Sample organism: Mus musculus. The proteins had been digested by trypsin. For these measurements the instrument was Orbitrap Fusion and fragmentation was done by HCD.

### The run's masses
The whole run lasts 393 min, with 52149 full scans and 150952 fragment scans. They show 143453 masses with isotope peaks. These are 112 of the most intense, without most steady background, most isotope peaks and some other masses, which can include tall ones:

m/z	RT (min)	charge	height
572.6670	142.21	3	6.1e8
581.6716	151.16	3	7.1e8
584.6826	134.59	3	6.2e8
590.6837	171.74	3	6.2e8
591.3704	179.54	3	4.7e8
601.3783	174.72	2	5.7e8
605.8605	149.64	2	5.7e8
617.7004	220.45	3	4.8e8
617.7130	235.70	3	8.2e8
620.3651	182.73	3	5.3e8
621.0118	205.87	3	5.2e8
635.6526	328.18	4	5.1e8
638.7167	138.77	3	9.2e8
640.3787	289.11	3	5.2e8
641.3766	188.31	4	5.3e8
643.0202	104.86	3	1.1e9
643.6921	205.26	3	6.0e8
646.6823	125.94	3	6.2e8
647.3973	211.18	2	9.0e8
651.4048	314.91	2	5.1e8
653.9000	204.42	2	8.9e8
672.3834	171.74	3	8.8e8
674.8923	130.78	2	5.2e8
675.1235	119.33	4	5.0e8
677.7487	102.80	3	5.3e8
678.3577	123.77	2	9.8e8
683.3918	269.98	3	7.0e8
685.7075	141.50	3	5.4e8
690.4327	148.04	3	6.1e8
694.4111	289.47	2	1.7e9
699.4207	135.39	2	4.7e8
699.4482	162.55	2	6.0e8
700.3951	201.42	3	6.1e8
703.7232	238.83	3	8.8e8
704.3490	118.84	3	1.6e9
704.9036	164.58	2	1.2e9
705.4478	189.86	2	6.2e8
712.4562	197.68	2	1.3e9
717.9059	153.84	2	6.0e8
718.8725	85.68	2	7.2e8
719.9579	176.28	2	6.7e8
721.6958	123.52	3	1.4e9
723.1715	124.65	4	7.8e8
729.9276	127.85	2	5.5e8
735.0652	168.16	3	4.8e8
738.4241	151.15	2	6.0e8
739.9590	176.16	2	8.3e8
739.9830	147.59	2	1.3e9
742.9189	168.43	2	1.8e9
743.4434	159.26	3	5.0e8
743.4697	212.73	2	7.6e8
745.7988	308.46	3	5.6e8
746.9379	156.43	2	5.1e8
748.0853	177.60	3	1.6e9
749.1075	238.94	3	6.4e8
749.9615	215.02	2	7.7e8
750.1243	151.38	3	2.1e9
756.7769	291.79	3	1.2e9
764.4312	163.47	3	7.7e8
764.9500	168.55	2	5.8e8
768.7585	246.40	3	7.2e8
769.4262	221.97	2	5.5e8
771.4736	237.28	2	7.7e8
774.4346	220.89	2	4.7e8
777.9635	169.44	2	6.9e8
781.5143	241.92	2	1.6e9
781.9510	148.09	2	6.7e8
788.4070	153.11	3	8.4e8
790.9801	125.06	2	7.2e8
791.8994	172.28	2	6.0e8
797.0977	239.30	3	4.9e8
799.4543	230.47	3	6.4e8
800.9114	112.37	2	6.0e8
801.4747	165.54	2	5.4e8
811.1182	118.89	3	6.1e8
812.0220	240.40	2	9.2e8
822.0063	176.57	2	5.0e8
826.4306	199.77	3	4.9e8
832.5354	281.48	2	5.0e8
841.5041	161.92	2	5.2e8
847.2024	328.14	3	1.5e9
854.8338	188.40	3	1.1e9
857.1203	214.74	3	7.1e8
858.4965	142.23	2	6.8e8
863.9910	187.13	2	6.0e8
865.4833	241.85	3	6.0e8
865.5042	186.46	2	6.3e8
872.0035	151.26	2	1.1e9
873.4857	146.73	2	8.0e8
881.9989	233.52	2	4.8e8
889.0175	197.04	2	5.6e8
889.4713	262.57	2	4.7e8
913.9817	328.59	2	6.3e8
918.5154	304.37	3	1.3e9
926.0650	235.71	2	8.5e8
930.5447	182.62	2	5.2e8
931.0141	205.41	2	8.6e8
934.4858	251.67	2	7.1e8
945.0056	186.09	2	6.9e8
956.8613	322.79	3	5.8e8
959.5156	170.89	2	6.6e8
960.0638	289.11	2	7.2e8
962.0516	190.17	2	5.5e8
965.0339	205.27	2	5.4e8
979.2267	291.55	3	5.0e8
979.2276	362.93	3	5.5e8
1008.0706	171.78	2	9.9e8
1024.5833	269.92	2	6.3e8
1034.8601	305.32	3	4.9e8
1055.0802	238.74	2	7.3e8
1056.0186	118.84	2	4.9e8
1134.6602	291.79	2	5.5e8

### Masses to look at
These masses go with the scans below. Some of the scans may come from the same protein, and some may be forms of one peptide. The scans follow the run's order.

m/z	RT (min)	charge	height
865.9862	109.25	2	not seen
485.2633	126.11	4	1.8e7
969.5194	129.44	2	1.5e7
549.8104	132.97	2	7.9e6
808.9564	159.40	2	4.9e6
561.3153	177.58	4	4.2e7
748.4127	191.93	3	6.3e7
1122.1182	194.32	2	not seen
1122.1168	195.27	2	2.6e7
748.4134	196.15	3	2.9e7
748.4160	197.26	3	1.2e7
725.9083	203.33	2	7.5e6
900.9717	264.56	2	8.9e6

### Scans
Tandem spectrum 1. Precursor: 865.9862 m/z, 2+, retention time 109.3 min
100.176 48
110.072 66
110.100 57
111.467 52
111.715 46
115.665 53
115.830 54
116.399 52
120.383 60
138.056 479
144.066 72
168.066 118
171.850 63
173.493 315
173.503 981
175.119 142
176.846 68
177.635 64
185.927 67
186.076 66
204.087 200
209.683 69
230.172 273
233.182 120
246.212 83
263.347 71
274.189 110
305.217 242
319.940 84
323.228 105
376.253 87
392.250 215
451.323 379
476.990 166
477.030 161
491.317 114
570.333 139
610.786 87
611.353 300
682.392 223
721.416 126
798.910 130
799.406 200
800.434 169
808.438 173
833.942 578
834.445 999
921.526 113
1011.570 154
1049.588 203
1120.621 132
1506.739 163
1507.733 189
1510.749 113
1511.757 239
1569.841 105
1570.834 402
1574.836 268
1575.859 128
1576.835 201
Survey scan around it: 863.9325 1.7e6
Putative peptide: [TMTpro]-SVTESLQAC[Carbamidomethyl]K[TMTpro]
Estimated confidence: tentative
Runners-up: [TMTpro]-SVTESIQAC[Carbamidomethyl]K[TMTpro] [tentative]
Source protein: Alpha-enolase (Eno1, P17182) (or a close relative)
Fragment ions, assuming the first:
* 305.217 = cleaved tag
* 392.250 = b1
* 451.323 = y1
* 491.317 = b2
* 611.353 = y2
* 682.392 = y3
* 721.416 = b4
* 808.438 = b5
* 921.526 = b6
* 1049.588 = b7
* 1120.621 = b8

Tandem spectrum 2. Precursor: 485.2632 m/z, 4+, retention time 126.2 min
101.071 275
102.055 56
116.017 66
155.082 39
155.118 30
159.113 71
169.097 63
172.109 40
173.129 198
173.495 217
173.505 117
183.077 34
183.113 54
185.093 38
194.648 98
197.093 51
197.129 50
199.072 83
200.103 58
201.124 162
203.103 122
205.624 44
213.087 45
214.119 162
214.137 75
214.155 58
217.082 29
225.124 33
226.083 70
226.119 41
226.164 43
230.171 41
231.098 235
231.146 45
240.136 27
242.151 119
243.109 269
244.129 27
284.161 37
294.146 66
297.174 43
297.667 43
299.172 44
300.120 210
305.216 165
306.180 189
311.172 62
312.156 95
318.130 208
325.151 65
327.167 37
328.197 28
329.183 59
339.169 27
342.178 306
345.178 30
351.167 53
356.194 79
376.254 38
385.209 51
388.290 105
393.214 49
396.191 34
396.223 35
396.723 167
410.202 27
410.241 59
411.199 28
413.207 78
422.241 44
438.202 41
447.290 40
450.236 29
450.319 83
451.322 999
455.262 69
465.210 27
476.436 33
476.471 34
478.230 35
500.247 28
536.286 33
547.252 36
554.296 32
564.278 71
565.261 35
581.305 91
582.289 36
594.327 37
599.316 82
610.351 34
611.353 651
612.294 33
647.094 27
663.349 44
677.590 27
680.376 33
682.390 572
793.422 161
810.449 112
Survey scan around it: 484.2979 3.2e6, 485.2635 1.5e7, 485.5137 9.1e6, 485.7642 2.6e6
Putative peptide: VNQIGSVTESLQAC[Carbamidomethyl]K[TMTpro]
Estimated confidence: tentative
Runners-up: VNQIGSVTESIQAC[Carbamidomethyl]K[TMTpro] [tentative]
Source protein: Alpha-enolase (Eno1, P17182) (or a close relative)
Fragment ions, assuming the first:
* 101.071 = imm Q
* 102.055 = imm E
* 197.093 = b2-NH3
* 214.119 = b2
* 226.119 = internal GSV-H2O
* 226.164 = y1++
* 244.129 = internal GSV
* 297.667 = y2-NH3++
* 299.172 = internal QIG
* 300.120 = internal TES-H2O
* 305.216 = cleaved tag
* 306.180 = y2++
* 311.172 = internal SLQ-H2O
* 318.130 = internal TES
* 325.151 = b3-NH3
* 329.183 = internal SLQ
* 342.178 = b3
* 345.178 = internal GSVT
* 356.194 = internal NQI
* 451.322 = y1
* 455.262 = b4
* 581.305 = b6-H2O
* 582.289 = b6-NH3
* 594.327 = y2-NH3
* 599.316 = b6
* 611.353 = y2
* 680.376 = b7-H2O
* 682.390 = y3
* 793.422 = y4-NH3
* 810.449 = y4

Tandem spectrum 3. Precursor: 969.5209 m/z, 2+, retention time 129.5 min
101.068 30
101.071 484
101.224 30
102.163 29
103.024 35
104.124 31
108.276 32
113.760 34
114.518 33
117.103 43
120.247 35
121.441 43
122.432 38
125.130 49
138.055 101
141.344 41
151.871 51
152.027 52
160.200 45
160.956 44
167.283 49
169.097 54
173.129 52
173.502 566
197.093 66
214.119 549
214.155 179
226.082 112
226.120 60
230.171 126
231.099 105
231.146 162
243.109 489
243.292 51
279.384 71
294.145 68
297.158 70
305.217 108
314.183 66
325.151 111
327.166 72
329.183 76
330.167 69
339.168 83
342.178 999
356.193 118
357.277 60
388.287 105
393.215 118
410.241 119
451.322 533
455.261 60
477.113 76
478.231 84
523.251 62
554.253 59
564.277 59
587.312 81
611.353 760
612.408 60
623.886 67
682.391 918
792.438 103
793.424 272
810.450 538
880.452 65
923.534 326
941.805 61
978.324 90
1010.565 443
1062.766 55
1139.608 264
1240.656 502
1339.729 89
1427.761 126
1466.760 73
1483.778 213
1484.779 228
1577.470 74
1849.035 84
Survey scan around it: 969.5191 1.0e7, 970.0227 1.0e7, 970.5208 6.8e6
Putative peptide: VNQIGSVTESLQAC[Carbamidomethyl]K[TMTpro]
Estimated confidence: tentative
Runners-up: VNQIGSVTESIQAC[Carbamidomethyl]K[TMTpro] [tentative]
Source protein: Alpha-enolase (Eno1, P17182) (or a close relative)
Fragment ions, assuming the first:
* 101.071 = imm Q
* 197.093 = b2-NH3
* 214.119 = b2
* 231.099 = internal TE
* 243.109 = internal NQ
* 305.217 = cleaved tag
* 314.183 = a3
* 325.151 = b3-NH3
* 329.183 = internal SLQ
* 330.167 = internal VTE
* 342.178 = b3
* 356.193 = internal NQI
* 451.322 = y1
* 455.261 = b4
* 611.353 = y2
* 682.391 = y3
* 792.438 = y4-H2O
* 793.424 = y4-NH3
* 810.450 = y4
* 923.534 = y5
* 1010.565 = y6
* 1139.608 = y7
* 1240.656 = y8
* 1339.729 = y9
* 1466.760 = y11-NH3
* 1483.778 = y11
* 1484.779 = y11 13C

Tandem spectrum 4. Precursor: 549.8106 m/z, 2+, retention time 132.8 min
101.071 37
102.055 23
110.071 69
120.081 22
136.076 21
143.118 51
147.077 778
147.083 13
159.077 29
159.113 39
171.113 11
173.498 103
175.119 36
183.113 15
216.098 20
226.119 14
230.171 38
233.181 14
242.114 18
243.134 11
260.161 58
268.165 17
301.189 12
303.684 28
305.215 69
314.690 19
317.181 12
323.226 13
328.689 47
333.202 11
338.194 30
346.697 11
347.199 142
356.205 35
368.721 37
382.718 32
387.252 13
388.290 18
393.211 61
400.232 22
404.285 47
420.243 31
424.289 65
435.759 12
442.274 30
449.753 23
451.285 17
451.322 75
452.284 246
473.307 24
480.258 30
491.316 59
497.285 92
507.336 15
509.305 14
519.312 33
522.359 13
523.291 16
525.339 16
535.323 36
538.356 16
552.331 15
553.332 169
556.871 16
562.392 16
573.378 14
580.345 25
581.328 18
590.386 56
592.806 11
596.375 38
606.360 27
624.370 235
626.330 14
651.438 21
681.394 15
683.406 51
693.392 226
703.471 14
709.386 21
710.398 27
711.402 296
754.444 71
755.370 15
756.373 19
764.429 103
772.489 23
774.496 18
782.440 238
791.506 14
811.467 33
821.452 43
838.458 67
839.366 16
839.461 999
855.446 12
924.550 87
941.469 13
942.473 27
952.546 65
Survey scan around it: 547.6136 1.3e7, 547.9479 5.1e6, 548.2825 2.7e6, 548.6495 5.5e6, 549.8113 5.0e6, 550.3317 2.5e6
Putative peptide: [TMTpro]-FTASAGIQ
Estimated confidence: confident
Source protein: Alpha-enolase (Eno1, P17182)
Fragment ions:
* 101.071 = imm Q
* 120.081 = imm F
* 143.118 = internal GI-CO
* 147.077 = y1
* 159.077 = internal AS
* 171.113 = internal GI
* 216.098 = internal SAG
* 243.134 = y2-NH3
* 260.161 = y2
* 305.215 = cleaved tag
* 317.181 = y3
* 424.289 = a1
* 452.284 = b1
* 525.339 = a2
* 535.323 = b2-H2O
* 553.332 = b2
* 596.375 = a3
* 606.360 = b3-H2O
* 624.370 = b3
* 683.406 = a4
* 693.392 = b4-H2O
* 711.402 = b4
* 754.444 = a5
* 764.429 = b5-H2O
* 782.440 = b5
* 811.467 = a6
* 821.452 = b6-H2O
* 839.461 = b6
* 924.550 = a7
* 952.546 = b7

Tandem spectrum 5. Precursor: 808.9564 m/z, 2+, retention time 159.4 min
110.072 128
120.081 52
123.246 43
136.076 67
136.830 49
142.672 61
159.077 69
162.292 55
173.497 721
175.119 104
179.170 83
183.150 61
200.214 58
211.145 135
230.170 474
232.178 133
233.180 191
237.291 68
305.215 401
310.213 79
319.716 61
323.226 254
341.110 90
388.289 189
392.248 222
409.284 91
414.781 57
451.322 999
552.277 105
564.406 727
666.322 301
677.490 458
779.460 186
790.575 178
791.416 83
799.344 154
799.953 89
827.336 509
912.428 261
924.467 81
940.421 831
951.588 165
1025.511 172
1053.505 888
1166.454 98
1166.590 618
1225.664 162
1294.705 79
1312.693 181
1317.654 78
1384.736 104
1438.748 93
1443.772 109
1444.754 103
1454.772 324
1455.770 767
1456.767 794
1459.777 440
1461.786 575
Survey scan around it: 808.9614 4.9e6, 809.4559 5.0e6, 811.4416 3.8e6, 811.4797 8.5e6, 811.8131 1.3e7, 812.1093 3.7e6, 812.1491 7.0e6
Putative peptide: [TMTpro]-SC[Carbamidomethyl]N[Deamidated]C[Carbamidomethyl]LLLK[TMTpro]
Estimated confidence: fairly confident
Source protein: Alpha-enolase (Eno1, P17182)
Fragment ions:
* 305.215 = cleaved tag
* 392.248 = b1
* 451.322 = y1
* 552.277 = b2
* 564.406 = y2
* 677.490 = y3
* 790.575 = y4
* 799.344 = a4
* 799.953 = precursor-H2O++
* 827.336 = b4
* 912.428 = a5
* 940.421 = b5
* 1025.511 = a6
* 1053.505 = b6
* 1166.590 = b7
* 1225.664 = y7

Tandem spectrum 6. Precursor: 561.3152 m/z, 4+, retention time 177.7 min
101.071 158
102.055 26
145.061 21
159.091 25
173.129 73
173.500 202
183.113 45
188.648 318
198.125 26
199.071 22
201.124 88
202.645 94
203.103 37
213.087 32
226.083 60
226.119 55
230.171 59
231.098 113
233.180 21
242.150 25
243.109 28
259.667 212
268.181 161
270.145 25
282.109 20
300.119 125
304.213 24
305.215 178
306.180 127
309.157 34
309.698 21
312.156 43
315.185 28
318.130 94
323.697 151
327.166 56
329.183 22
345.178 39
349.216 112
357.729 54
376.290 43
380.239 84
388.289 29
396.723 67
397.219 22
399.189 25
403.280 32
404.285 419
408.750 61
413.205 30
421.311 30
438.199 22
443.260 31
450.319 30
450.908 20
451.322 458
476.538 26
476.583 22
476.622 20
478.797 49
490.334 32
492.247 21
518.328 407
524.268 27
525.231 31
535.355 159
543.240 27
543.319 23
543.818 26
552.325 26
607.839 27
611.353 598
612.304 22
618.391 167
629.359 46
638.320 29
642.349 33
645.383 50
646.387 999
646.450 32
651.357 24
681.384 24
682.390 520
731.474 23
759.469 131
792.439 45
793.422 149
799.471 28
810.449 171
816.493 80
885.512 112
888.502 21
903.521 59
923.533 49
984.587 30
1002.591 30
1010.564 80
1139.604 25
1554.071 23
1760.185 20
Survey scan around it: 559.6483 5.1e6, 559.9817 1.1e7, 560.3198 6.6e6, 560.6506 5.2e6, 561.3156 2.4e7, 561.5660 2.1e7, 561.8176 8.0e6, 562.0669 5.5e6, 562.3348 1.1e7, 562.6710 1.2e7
Putative peptide: [TMTpro]-VNQIGSVTESLQAC[Carbamidomethyl]K[TMTpro]
Estimated confidence: leaning
Runners-up: [TMTpro]-VNQIGSVTESIQAC[Carbamidomethyl]K[TMTpro] [doubtful]
Source protein: Alpha-enolase (Eno1, P17182) (or a close relative)
Fragment ions, assuming the first:
* 101.071 = imm Q
* 102.055 = imm E
* 145.061 = internal GS
* 173.129 = internal VT-CO
* 183.113 = internal VT-H2O
* 201.124 = internal VT
* 203.103 = internal TE-CO
* 213.087 = internal TE-H2O
* 231.098 = internal TE
* 242.150 = internal QI
* 243.109 = internal NQ
* 300.119 = internal TES-H2O
* 305.215 = cleaved tag
* 306.180 = y2++
* 318.130 = internal TES
* 329.183 = internal SLQ
* 345.178 = internal GSVT
* 376.290 = a1
* 397.219 = y4-NH3++
* 404.285 = b1
* 451.322 = y1
* 490.334 = a2
* 518.328 = b2
* 611.353 = y2
* 618.391 = a3
* 629.359 = b3-NH3
* 646.387 = b3
* 682.390 = y3
* 731.474 = a4
* 759.469 = b4
* 792.439 = y4-H2O
* 793.422 = y4-NH3
* 799.471 = b5-NH3
* 810.449 = y4
* 816.493 = b5
* 885.512 = b6-H2O
* 903.521 = b6
* 923.533 = y5
* 984.587 = b7-H2O
* 1002.591 = b7
* 1010.564 = y6
* 1139.604 = y7

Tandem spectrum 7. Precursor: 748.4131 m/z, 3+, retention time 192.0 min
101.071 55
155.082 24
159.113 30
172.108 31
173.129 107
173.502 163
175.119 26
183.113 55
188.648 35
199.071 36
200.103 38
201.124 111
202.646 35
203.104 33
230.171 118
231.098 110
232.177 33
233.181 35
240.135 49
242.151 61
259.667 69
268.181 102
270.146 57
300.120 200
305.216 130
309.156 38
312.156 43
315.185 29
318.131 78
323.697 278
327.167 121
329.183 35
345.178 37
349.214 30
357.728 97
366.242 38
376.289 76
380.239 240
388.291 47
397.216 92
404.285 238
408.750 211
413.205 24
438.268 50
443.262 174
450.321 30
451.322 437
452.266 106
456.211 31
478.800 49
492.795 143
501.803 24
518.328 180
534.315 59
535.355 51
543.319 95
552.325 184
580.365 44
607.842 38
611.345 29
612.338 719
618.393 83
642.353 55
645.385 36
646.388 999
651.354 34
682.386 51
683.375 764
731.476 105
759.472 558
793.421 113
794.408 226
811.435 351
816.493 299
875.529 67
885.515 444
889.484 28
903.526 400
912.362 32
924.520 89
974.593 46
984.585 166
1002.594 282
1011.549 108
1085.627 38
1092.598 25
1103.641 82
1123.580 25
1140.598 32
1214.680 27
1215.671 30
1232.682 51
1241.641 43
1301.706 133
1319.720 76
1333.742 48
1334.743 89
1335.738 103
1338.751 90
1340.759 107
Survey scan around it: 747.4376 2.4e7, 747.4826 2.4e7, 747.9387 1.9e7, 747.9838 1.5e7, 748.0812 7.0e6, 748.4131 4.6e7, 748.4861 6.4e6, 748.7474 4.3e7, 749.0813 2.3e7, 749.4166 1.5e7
Putative peptide: [TMTpro]-VNQIGSVTESLQ[Deamidated]AC[Carbamidomethyl]K[TMTpro]
Estimated confidence: doubtful
Runners-up: [TMTpro]-VNQIGSVTESIQ[Deamidated]AC[Carbamidomethyl]K[TMTpro] [doubtful]
Source protein: Alpha-enolase (Eno1, P17182) (or a close relative), if the peptide is right
Fragment ions, assuming the first:
* 101.071 = imm Q
* 173.129 = internal VT-CO
* 183.113 = internal VT-H2O
* 201.124 = internal VT
* 203.104 = internal TE-CO
* 231.098 = internal TE
* 242.151 = internal QI
* 300.120 = internal TES-H2O
* 305.216 = cleaved tag
* 318.131 = internal TES
* 345.178 = internal GSVT
* 376.289 = a1
* 404.285 = b1
* 451.322 = y1
* 518.328 = b2
* 618.393 = a3
* 646.388 = b3
* 682.386 = y3
* 731.476 = a4
* 759.472 = b4
* 793.421 = y4-H2O
* 794.408 = y4-NH3
* 811.435 = y4
* 816.493 = b5
* 875.529 = a6
* 885.515 = b6-H2O
* 903.526 = b6
* 924.520 = y5
* 974.593 = a7
* 984.585 = b7-H2O
* 1002.594 = b7
* 1011.549 = y6
* 1085.627 = b8-H2O
* 1103.641 = b8
* 1140.598 = y7
* 1214.680 = b9-H2O
* 1232.682 = b9
* 1241.641 = y8
* 1301.706 = b10-H2O
* 1319.720 = b10

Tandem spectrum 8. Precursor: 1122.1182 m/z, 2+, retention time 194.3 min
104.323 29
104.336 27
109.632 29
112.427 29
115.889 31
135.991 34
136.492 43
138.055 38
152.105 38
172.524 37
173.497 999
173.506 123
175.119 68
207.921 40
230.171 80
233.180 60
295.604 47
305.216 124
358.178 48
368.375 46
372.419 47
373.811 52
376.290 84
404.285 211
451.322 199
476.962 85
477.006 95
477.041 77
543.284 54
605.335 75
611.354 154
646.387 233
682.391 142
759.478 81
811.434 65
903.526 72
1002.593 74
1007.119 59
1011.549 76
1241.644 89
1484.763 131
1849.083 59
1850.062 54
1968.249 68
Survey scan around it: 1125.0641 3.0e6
Putative peptide: [TMTpro]-VNQIGSVTESLQ[Deamidated]AC[Carbamidomethyl]K[TMTpro]
Estimated confidence: tentative
Runners-up: [TMTpro]-VNQIGSVTESIQ[Deamidated]AC[Carbamidomethyl]K[TMTpro] [tentative]
Source protein: Alpha-enolase (Eno1, P17182) (or a close relative)
Fragment ions, assuming the first:
* 305.216 = cleaved tag
* 376.290 = a1
* 404.285 = b1
* 451.322 = y1
* 611.354 = y2
* 646.387 = b3
* 682.391 = y3
* 759.478 = b4
* 811.434 = y4
* 903.526 = b6
* 1002.593 = b7
* 1011.549 = y6
* 1241.644 = y8
* 1484.763 = y11

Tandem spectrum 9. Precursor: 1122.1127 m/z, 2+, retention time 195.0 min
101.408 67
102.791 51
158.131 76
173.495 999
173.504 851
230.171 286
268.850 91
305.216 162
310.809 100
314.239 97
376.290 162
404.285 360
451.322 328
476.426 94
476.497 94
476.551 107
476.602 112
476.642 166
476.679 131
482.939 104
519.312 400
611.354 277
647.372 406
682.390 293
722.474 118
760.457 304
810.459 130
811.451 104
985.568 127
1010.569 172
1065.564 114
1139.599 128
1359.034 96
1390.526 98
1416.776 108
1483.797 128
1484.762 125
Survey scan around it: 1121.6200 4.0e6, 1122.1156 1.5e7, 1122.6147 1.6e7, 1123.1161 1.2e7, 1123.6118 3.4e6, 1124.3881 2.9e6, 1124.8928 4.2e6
Putative peptide: [TMTpro]-VN[Deamidated]QIGSVTESLQAC[Carbamidomethyl]K[TMTpro]
Estimated confidence: tentative
Runners-up: [TMTpro]-VN[Deamidated]QIGSVTESIQAC[Carbamidomethyl]K[TMTpro] [tentative]
Source protein: Alpha-enolase (Eno1, P17182) (or a close relative)
Fragment ions, assuming the first:
* 305.216 = cleaved tag
* 376.290 = a1
* 404.285 = b1
* 451.322 = y1
* 519.312 = b2
* 611.354 = y2
* 647.372 = b3
* 682.390 = y3
* 760.457 = b4
* 810.459 = y4
* 985.568 = b7-H2O
* 1010.569 = y6

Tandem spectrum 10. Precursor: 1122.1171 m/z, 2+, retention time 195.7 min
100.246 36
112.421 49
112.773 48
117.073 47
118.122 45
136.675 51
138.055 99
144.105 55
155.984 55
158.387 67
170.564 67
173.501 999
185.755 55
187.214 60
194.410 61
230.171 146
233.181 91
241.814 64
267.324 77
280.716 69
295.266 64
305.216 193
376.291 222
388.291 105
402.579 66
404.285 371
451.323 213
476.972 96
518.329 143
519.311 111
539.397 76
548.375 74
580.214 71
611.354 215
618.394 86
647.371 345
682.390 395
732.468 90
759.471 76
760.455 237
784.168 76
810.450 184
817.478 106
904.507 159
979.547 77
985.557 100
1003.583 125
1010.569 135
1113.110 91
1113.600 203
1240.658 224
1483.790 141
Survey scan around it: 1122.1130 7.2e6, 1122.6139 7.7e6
Putative peptide: [TMTpro]-VN[Deamidated]QIGSVTESLQAC[Carbamidomethyl]K[TMTpro]
Estimated confidence: doubtful
Runners-up: [TMTpro]-VNQ[Deamidated]IGSVTESLQAC[Carbamidomethyl]K[TMTpro] [doubtful]; [TMTpro]-VNQ[Deamidated]IGSVTESIQAC[Carbamidomethyl]K[TMTpro] [doubtful]
Source protein: Alpha-enolase (Eno1, P17182) (or a close relative)
Fragment ions, assuming the first:
* 305.216 = cleaved tag
* 376.291 = a1
* 404.285 = b1
* 451.323 = y1
* 519.311 = b2
* 611.354 = y2
* 647.371 = b3
* 682.390 = y3
* 760.455 = b4
* 810.450 = y4
* 817.478 = b5
* 904.507 = b6
* 1003.583 = b7
* 1010.569 = y6
* 1113.110 = precursor-H2O++
* 1113.600 = precursor-NH3++
* 1240.658 = y8
* 1483.790 = y11

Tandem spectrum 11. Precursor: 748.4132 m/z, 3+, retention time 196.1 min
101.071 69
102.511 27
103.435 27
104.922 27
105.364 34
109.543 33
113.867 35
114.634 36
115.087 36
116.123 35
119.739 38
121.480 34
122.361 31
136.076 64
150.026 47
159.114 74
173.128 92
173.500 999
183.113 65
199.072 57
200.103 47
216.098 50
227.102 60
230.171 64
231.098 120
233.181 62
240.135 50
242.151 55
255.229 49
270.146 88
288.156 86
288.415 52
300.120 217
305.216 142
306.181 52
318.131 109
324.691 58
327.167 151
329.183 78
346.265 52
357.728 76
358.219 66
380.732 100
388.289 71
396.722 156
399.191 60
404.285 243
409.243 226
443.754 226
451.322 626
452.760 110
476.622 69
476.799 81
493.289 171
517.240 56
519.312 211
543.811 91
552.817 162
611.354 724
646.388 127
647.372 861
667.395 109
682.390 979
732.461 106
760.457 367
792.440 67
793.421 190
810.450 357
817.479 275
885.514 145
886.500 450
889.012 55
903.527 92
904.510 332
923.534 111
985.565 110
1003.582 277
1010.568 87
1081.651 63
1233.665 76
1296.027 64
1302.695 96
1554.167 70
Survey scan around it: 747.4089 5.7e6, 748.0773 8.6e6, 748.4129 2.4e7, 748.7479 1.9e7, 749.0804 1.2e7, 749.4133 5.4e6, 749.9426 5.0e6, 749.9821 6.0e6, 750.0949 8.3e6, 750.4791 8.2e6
Putative peptide: [TMTpro]-VN[Deamidated]QIGSVTESLQAC[Carbamidomethyl]K[TMTpro]
Estimated confidence: tentative
Runners-up: [TMTpro]-VN[Deamidated]QIGSVTESIQAC[Carbamidomethyl]K[TMTpro] [tentative]
Source protein: Alpha-enolase (Eno1, P17182) (or a close relative)
Fragment ions, assuming the first:
* 101.071 = imm Q
* 200.103 = internal QA
* 231.098 = internal TE
* 242.151 = internal QI
* 270.146 = internal SVT-H2O
* 288.156 = internal SVT
* 300.120 = internal TES-H2O
* 305.216 = cleaved tag
* 306.181 = y2++
* 318.131 = internal TES
* 329.183 = internal SLQ
* 404.285 = b1
* 451.322 = y1
* 519.312 = b2
* 611.354 = y2
* 647.372 = b3
* 682.390 = y3
* 732.461 = a4
* 760.457 = b4
* 792.440 = y4-H2O
* 793.421 = y4-NH3
* 810.450 = y4
* 817.479 = b5
* 886.500 = b6-H2O
* 904.510 = b6
* 923.534 = y5
* 985.565 = b7-H2O
* 1003.582 = b7
* 1010.568 = y6
* 1233.665 = b9
* 1302.695 = b10-H2O

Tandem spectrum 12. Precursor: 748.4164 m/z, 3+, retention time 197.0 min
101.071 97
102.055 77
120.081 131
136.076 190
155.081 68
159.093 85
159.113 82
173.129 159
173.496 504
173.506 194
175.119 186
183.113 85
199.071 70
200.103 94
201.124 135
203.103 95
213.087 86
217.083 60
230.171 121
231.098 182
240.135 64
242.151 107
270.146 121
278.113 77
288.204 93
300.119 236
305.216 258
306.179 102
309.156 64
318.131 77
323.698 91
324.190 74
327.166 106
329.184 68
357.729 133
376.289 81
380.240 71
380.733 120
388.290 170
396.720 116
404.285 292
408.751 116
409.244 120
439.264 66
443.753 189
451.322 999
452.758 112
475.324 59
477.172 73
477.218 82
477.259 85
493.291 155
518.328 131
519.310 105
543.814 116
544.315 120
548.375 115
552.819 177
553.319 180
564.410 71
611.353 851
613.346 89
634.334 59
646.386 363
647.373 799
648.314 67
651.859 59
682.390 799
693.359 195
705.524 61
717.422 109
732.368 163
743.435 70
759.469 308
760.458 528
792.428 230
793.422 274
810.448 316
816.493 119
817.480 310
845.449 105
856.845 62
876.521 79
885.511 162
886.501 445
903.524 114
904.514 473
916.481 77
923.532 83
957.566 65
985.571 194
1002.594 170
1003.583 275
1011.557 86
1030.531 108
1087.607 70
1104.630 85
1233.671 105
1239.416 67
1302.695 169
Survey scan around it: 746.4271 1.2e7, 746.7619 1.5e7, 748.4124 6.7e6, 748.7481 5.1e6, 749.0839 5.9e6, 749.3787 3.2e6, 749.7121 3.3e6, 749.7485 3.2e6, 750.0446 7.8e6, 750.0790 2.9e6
Putative peptide: [TMTpro]-VNQ[Deamidated]IGSVTESLQAC[Carbamidomethyl]K[TMTpro]
Estimated confidence: doubtful
Runners-up: [TMTpro]-VNQ[Deamidated]IGSVTESIQAC[Carbamidomethyl]K[TMTpro] [doubtful]; [TMTpro]-VN[Deamidated]QIGSVTESLQAC[Carbamidomethyl]K[TMTpro] [doubtful]
Source protein: Alpha-enolase (Eno1, P17182) (or a close relative)
Fragment ions, assuming the first:
* 101.071 = imm Q
* 102.055 = imm E
* 173.129 = internal VT-CO
* 183.113 = internal VT-H2O
* 199.071 = internal ES-H2O
* 200.103 = internal QA
* 201.124 = internal VT
* 203.103 = internal TE-CO
* 213.087 = internal TE-H2O
* 217.083 = internal ES
* 231.098 = internal TE
* 242.151 = internal LQ
* 300.119 = internal TES-H2O
* 305.216 = cleaved tag
* 306.179 = y2++
* 318.131 = internal TES
* 329.184 = internal SLQ
* 376.289 = a1
* 404.285 = b1
* 451.322 = y1
* 518.328 = b2
* 611.353 = y2
* 647.373 = b3
* 682.390 = y3
* 743.435 = b4-NH3
* 760.458 = b4
* 793.422 = y4-NH3
* 810.448 = y4
* 817.480 = b5
* 876.521 = a6
* 886.501 = b6-H2O
* 904.514 = b6
* 923.532 = y5
* 985.571 = b7-H2O
* 1003.583 = b7
* 1087.607 = b8-NH3
* 1104.630 = b8
* 1233.671 = b9
* 1302.695 = b10-H2O

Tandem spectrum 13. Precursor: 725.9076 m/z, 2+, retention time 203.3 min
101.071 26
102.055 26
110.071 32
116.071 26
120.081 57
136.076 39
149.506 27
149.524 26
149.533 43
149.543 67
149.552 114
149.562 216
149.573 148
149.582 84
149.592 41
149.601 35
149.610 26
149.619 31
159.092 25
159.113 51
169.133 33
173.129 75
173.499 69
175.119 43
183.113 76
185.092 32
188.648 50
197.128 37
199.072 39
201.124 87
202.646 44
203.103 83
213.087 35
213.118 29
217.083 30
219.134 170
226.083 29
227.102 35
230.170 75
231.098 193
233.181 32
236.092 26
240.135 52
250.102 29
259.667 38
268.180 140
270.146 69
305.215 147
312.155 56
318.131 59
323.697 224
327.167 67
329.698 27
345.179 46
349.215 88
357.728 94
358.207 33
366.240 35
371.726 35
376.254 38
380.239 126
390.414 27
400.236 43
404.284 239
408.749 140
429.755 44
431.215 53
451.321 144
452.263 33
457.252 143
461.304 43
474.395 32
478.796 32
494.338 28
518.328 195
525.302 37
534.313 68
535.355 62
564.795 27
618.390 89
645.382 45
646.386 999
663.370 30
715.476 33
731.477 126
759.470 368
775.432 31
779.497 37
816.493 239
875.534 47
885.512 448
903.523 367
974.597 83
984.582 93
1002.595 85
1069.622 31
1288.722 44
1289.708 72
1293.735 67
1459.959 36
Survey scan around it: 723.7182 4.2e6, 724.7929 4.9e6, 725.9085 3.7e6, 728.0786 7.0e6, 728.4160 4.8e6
Putative peptide: [TMTpro]-VNQIGSVTESL
Estimated confidence: tentative
Runners-up: [TMTpro]-VNQIGSVTESI [tentative]
Source protein: Alpha-enolase (Eno1, P17182) (or a close relative)
Fragment ions, assuming the first:
* 101.071 = imm Q
* 102.055 = imm E
* 201.124 = y2-H2O
* 219.134 = y2
* 305.215 = cleaved tag
* 318.131 = internal TES
* 345.179 = internal GSVT
* 404.284 = b1
* 431.215 = y4-H2O
* 518.328 = b2
* 618.390 = a3
* 646.386 = b3
* 731.477 = a4
* 759.470 = b4
* 816.493 = b5
* 875.534 = a6
* 885.512 = b6-H2O
* 903.523 = b6
* 974.597 = a7
* 984.582 = b7-H2O
* 1002.595 = b7

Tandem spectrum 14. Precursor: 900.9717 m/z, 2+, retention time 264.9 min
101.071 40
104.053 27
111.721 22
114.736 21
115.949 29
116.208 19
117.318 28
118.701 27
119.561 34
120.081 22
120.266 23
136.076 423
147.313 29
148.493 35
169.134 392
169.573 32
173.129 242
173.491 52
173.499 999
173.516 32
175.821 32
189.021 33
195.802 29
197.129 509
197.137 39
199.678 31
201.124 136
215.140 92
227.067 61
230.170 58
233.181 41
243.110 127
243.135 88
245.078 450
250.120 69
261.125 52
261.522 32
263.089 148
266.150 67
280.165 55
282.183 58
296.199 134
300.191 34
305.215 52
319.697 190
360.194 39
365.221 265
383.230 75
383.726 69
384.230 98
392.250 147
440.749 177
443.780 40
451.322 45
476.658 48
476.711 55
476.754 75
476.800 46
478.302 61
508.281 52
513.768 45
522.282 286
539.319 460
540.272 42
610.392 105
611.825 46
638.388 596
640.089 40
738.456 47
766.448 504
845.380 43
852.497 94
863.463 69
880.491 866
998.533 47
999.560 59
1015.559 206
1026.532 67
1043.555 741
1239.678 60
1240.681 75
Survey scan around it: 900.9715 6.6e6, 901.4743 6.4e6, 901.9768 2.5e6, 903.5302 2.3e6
Putative peptide: [TMTpro]-SFVQNYPVVSIED
Estimated confidence: confident
Source protein: Alpha-enolase (Eno1, P17182)
Fragment ions:
* 101.071 = imm Q
* 120.081 = imm F
* 136.076 = imm Y
* 169.134 = internal PV-CO
* 173.129 = internal SI-CO
* 197.129 = internal PV
* 201.124 = internal SI
* 215.140 = internal IE-CO
* 243.110 = internal QN
* 243.135 = internal IE
* 245.078 = y2-H2O
* 261.125 = internal YP
* 263.089 = y2
* 282.183 = internal VSI-H2O
* 296.199 = internal PVV
* 300.191 = internal VSI
* 305.215 = cleaved tag
* 360.194 = internal YPV
* 383.230 = internal PVVS
* 392.250 = b1
* 539.319 = b2
* 610.392 = a3
* 638.388 = b3
* 738.456 = a4
* 766.448 = b4
* 852.497 = a5
* 863.463 = b5-NH3
* 880.491 = b5
* 1015.559 = a6
* 1026.532 = b6-NH3
* 1043.555 = b6
* 1239.678 = b8
* 1240.681 = b8 13C

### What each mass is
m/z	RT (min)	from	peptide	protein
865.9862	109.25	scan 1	[TMTpro]-SVTESLQAC[Carbamidomethyl]K[TMTpro] (I or L uncertain)	Eno1 (or a close relative)
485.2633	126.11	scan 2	VNQIGSVTESLQAC[Carbamidomethyl]K[TMTpro] (I or L uncertain)	Eno1 (or a close relative)
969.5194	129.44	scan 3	VNQIGSVTESLQAC[Carbamidomethyl]K[TMTpro] (I or L uncertain)	Eno1 (or a close relative)
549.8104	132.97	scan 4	[TMTpro]-FTASAGIQ	Eno1
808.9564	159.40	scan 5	[TMTpro]-SC[Carbamidomethyl]N[Deamidated]C[Carbamidomethyl]LLLK[TMTpro]	Eno1
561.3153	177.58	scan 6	[TMTpro]-VNQIGSVTESLQAC[Carbamidomethyl]K[TMTpro] (I or L uncertain)	Eno1 (or a close relative)
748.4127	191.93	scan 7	[TMTpro]-VNQIGSVTESLQ[Deamidated]AC[Carbamidomethyl]K[TMTpro] (only a guess)	Eno1 (or a close relative), if the peptide is right
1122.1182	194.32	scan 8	[TMTpro]-VNQIGSVTESLQ[Deamidated]AC[Carbamidomethyl]K[TMTpro] (I or L uncertain)	Eno1 (or a close relative)
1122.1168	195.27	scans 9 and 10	[TMTpro]-VN[Deamidated]QIGSVTESLQAC[Carbamidomethyl]K[TMTpro] (I or L uncertain)	Eno1 (or a close relative)
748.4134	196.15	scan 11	[TMTpro]-VN[Deamidated]QIGSVTESLQAC[Carbamidomethyl]K[TMTpro] (I or L uncertain)	Eno1 (or a close relative)
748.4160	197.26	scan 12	[TMTpro]-VNQ[Deamidated]IGSVTESLQAC[Carbamidomethyl]K[TMTpro] (site uncertain)	Eno1 (or a close relative)
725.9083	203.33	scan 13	[TMTpro]-VNQIGSVTESL (I or L uncertain)	Eno1 (or a close relative)
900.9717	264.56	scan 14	[TMTpro]-SFVQNYPVVSIED	Eno1

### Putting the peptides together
- Scans 1, 2, 3, 4, 5, 6, 8, 9, 10, 11, 12, 13 and 14: 6 peptides of Alpha-enolase (Eno1, P17182). These scans cover residues 282-294, 307-314 and 336-358 of its 434 residues. 3 of the peptides could also come from a close relative. Scan 7 may belong here too.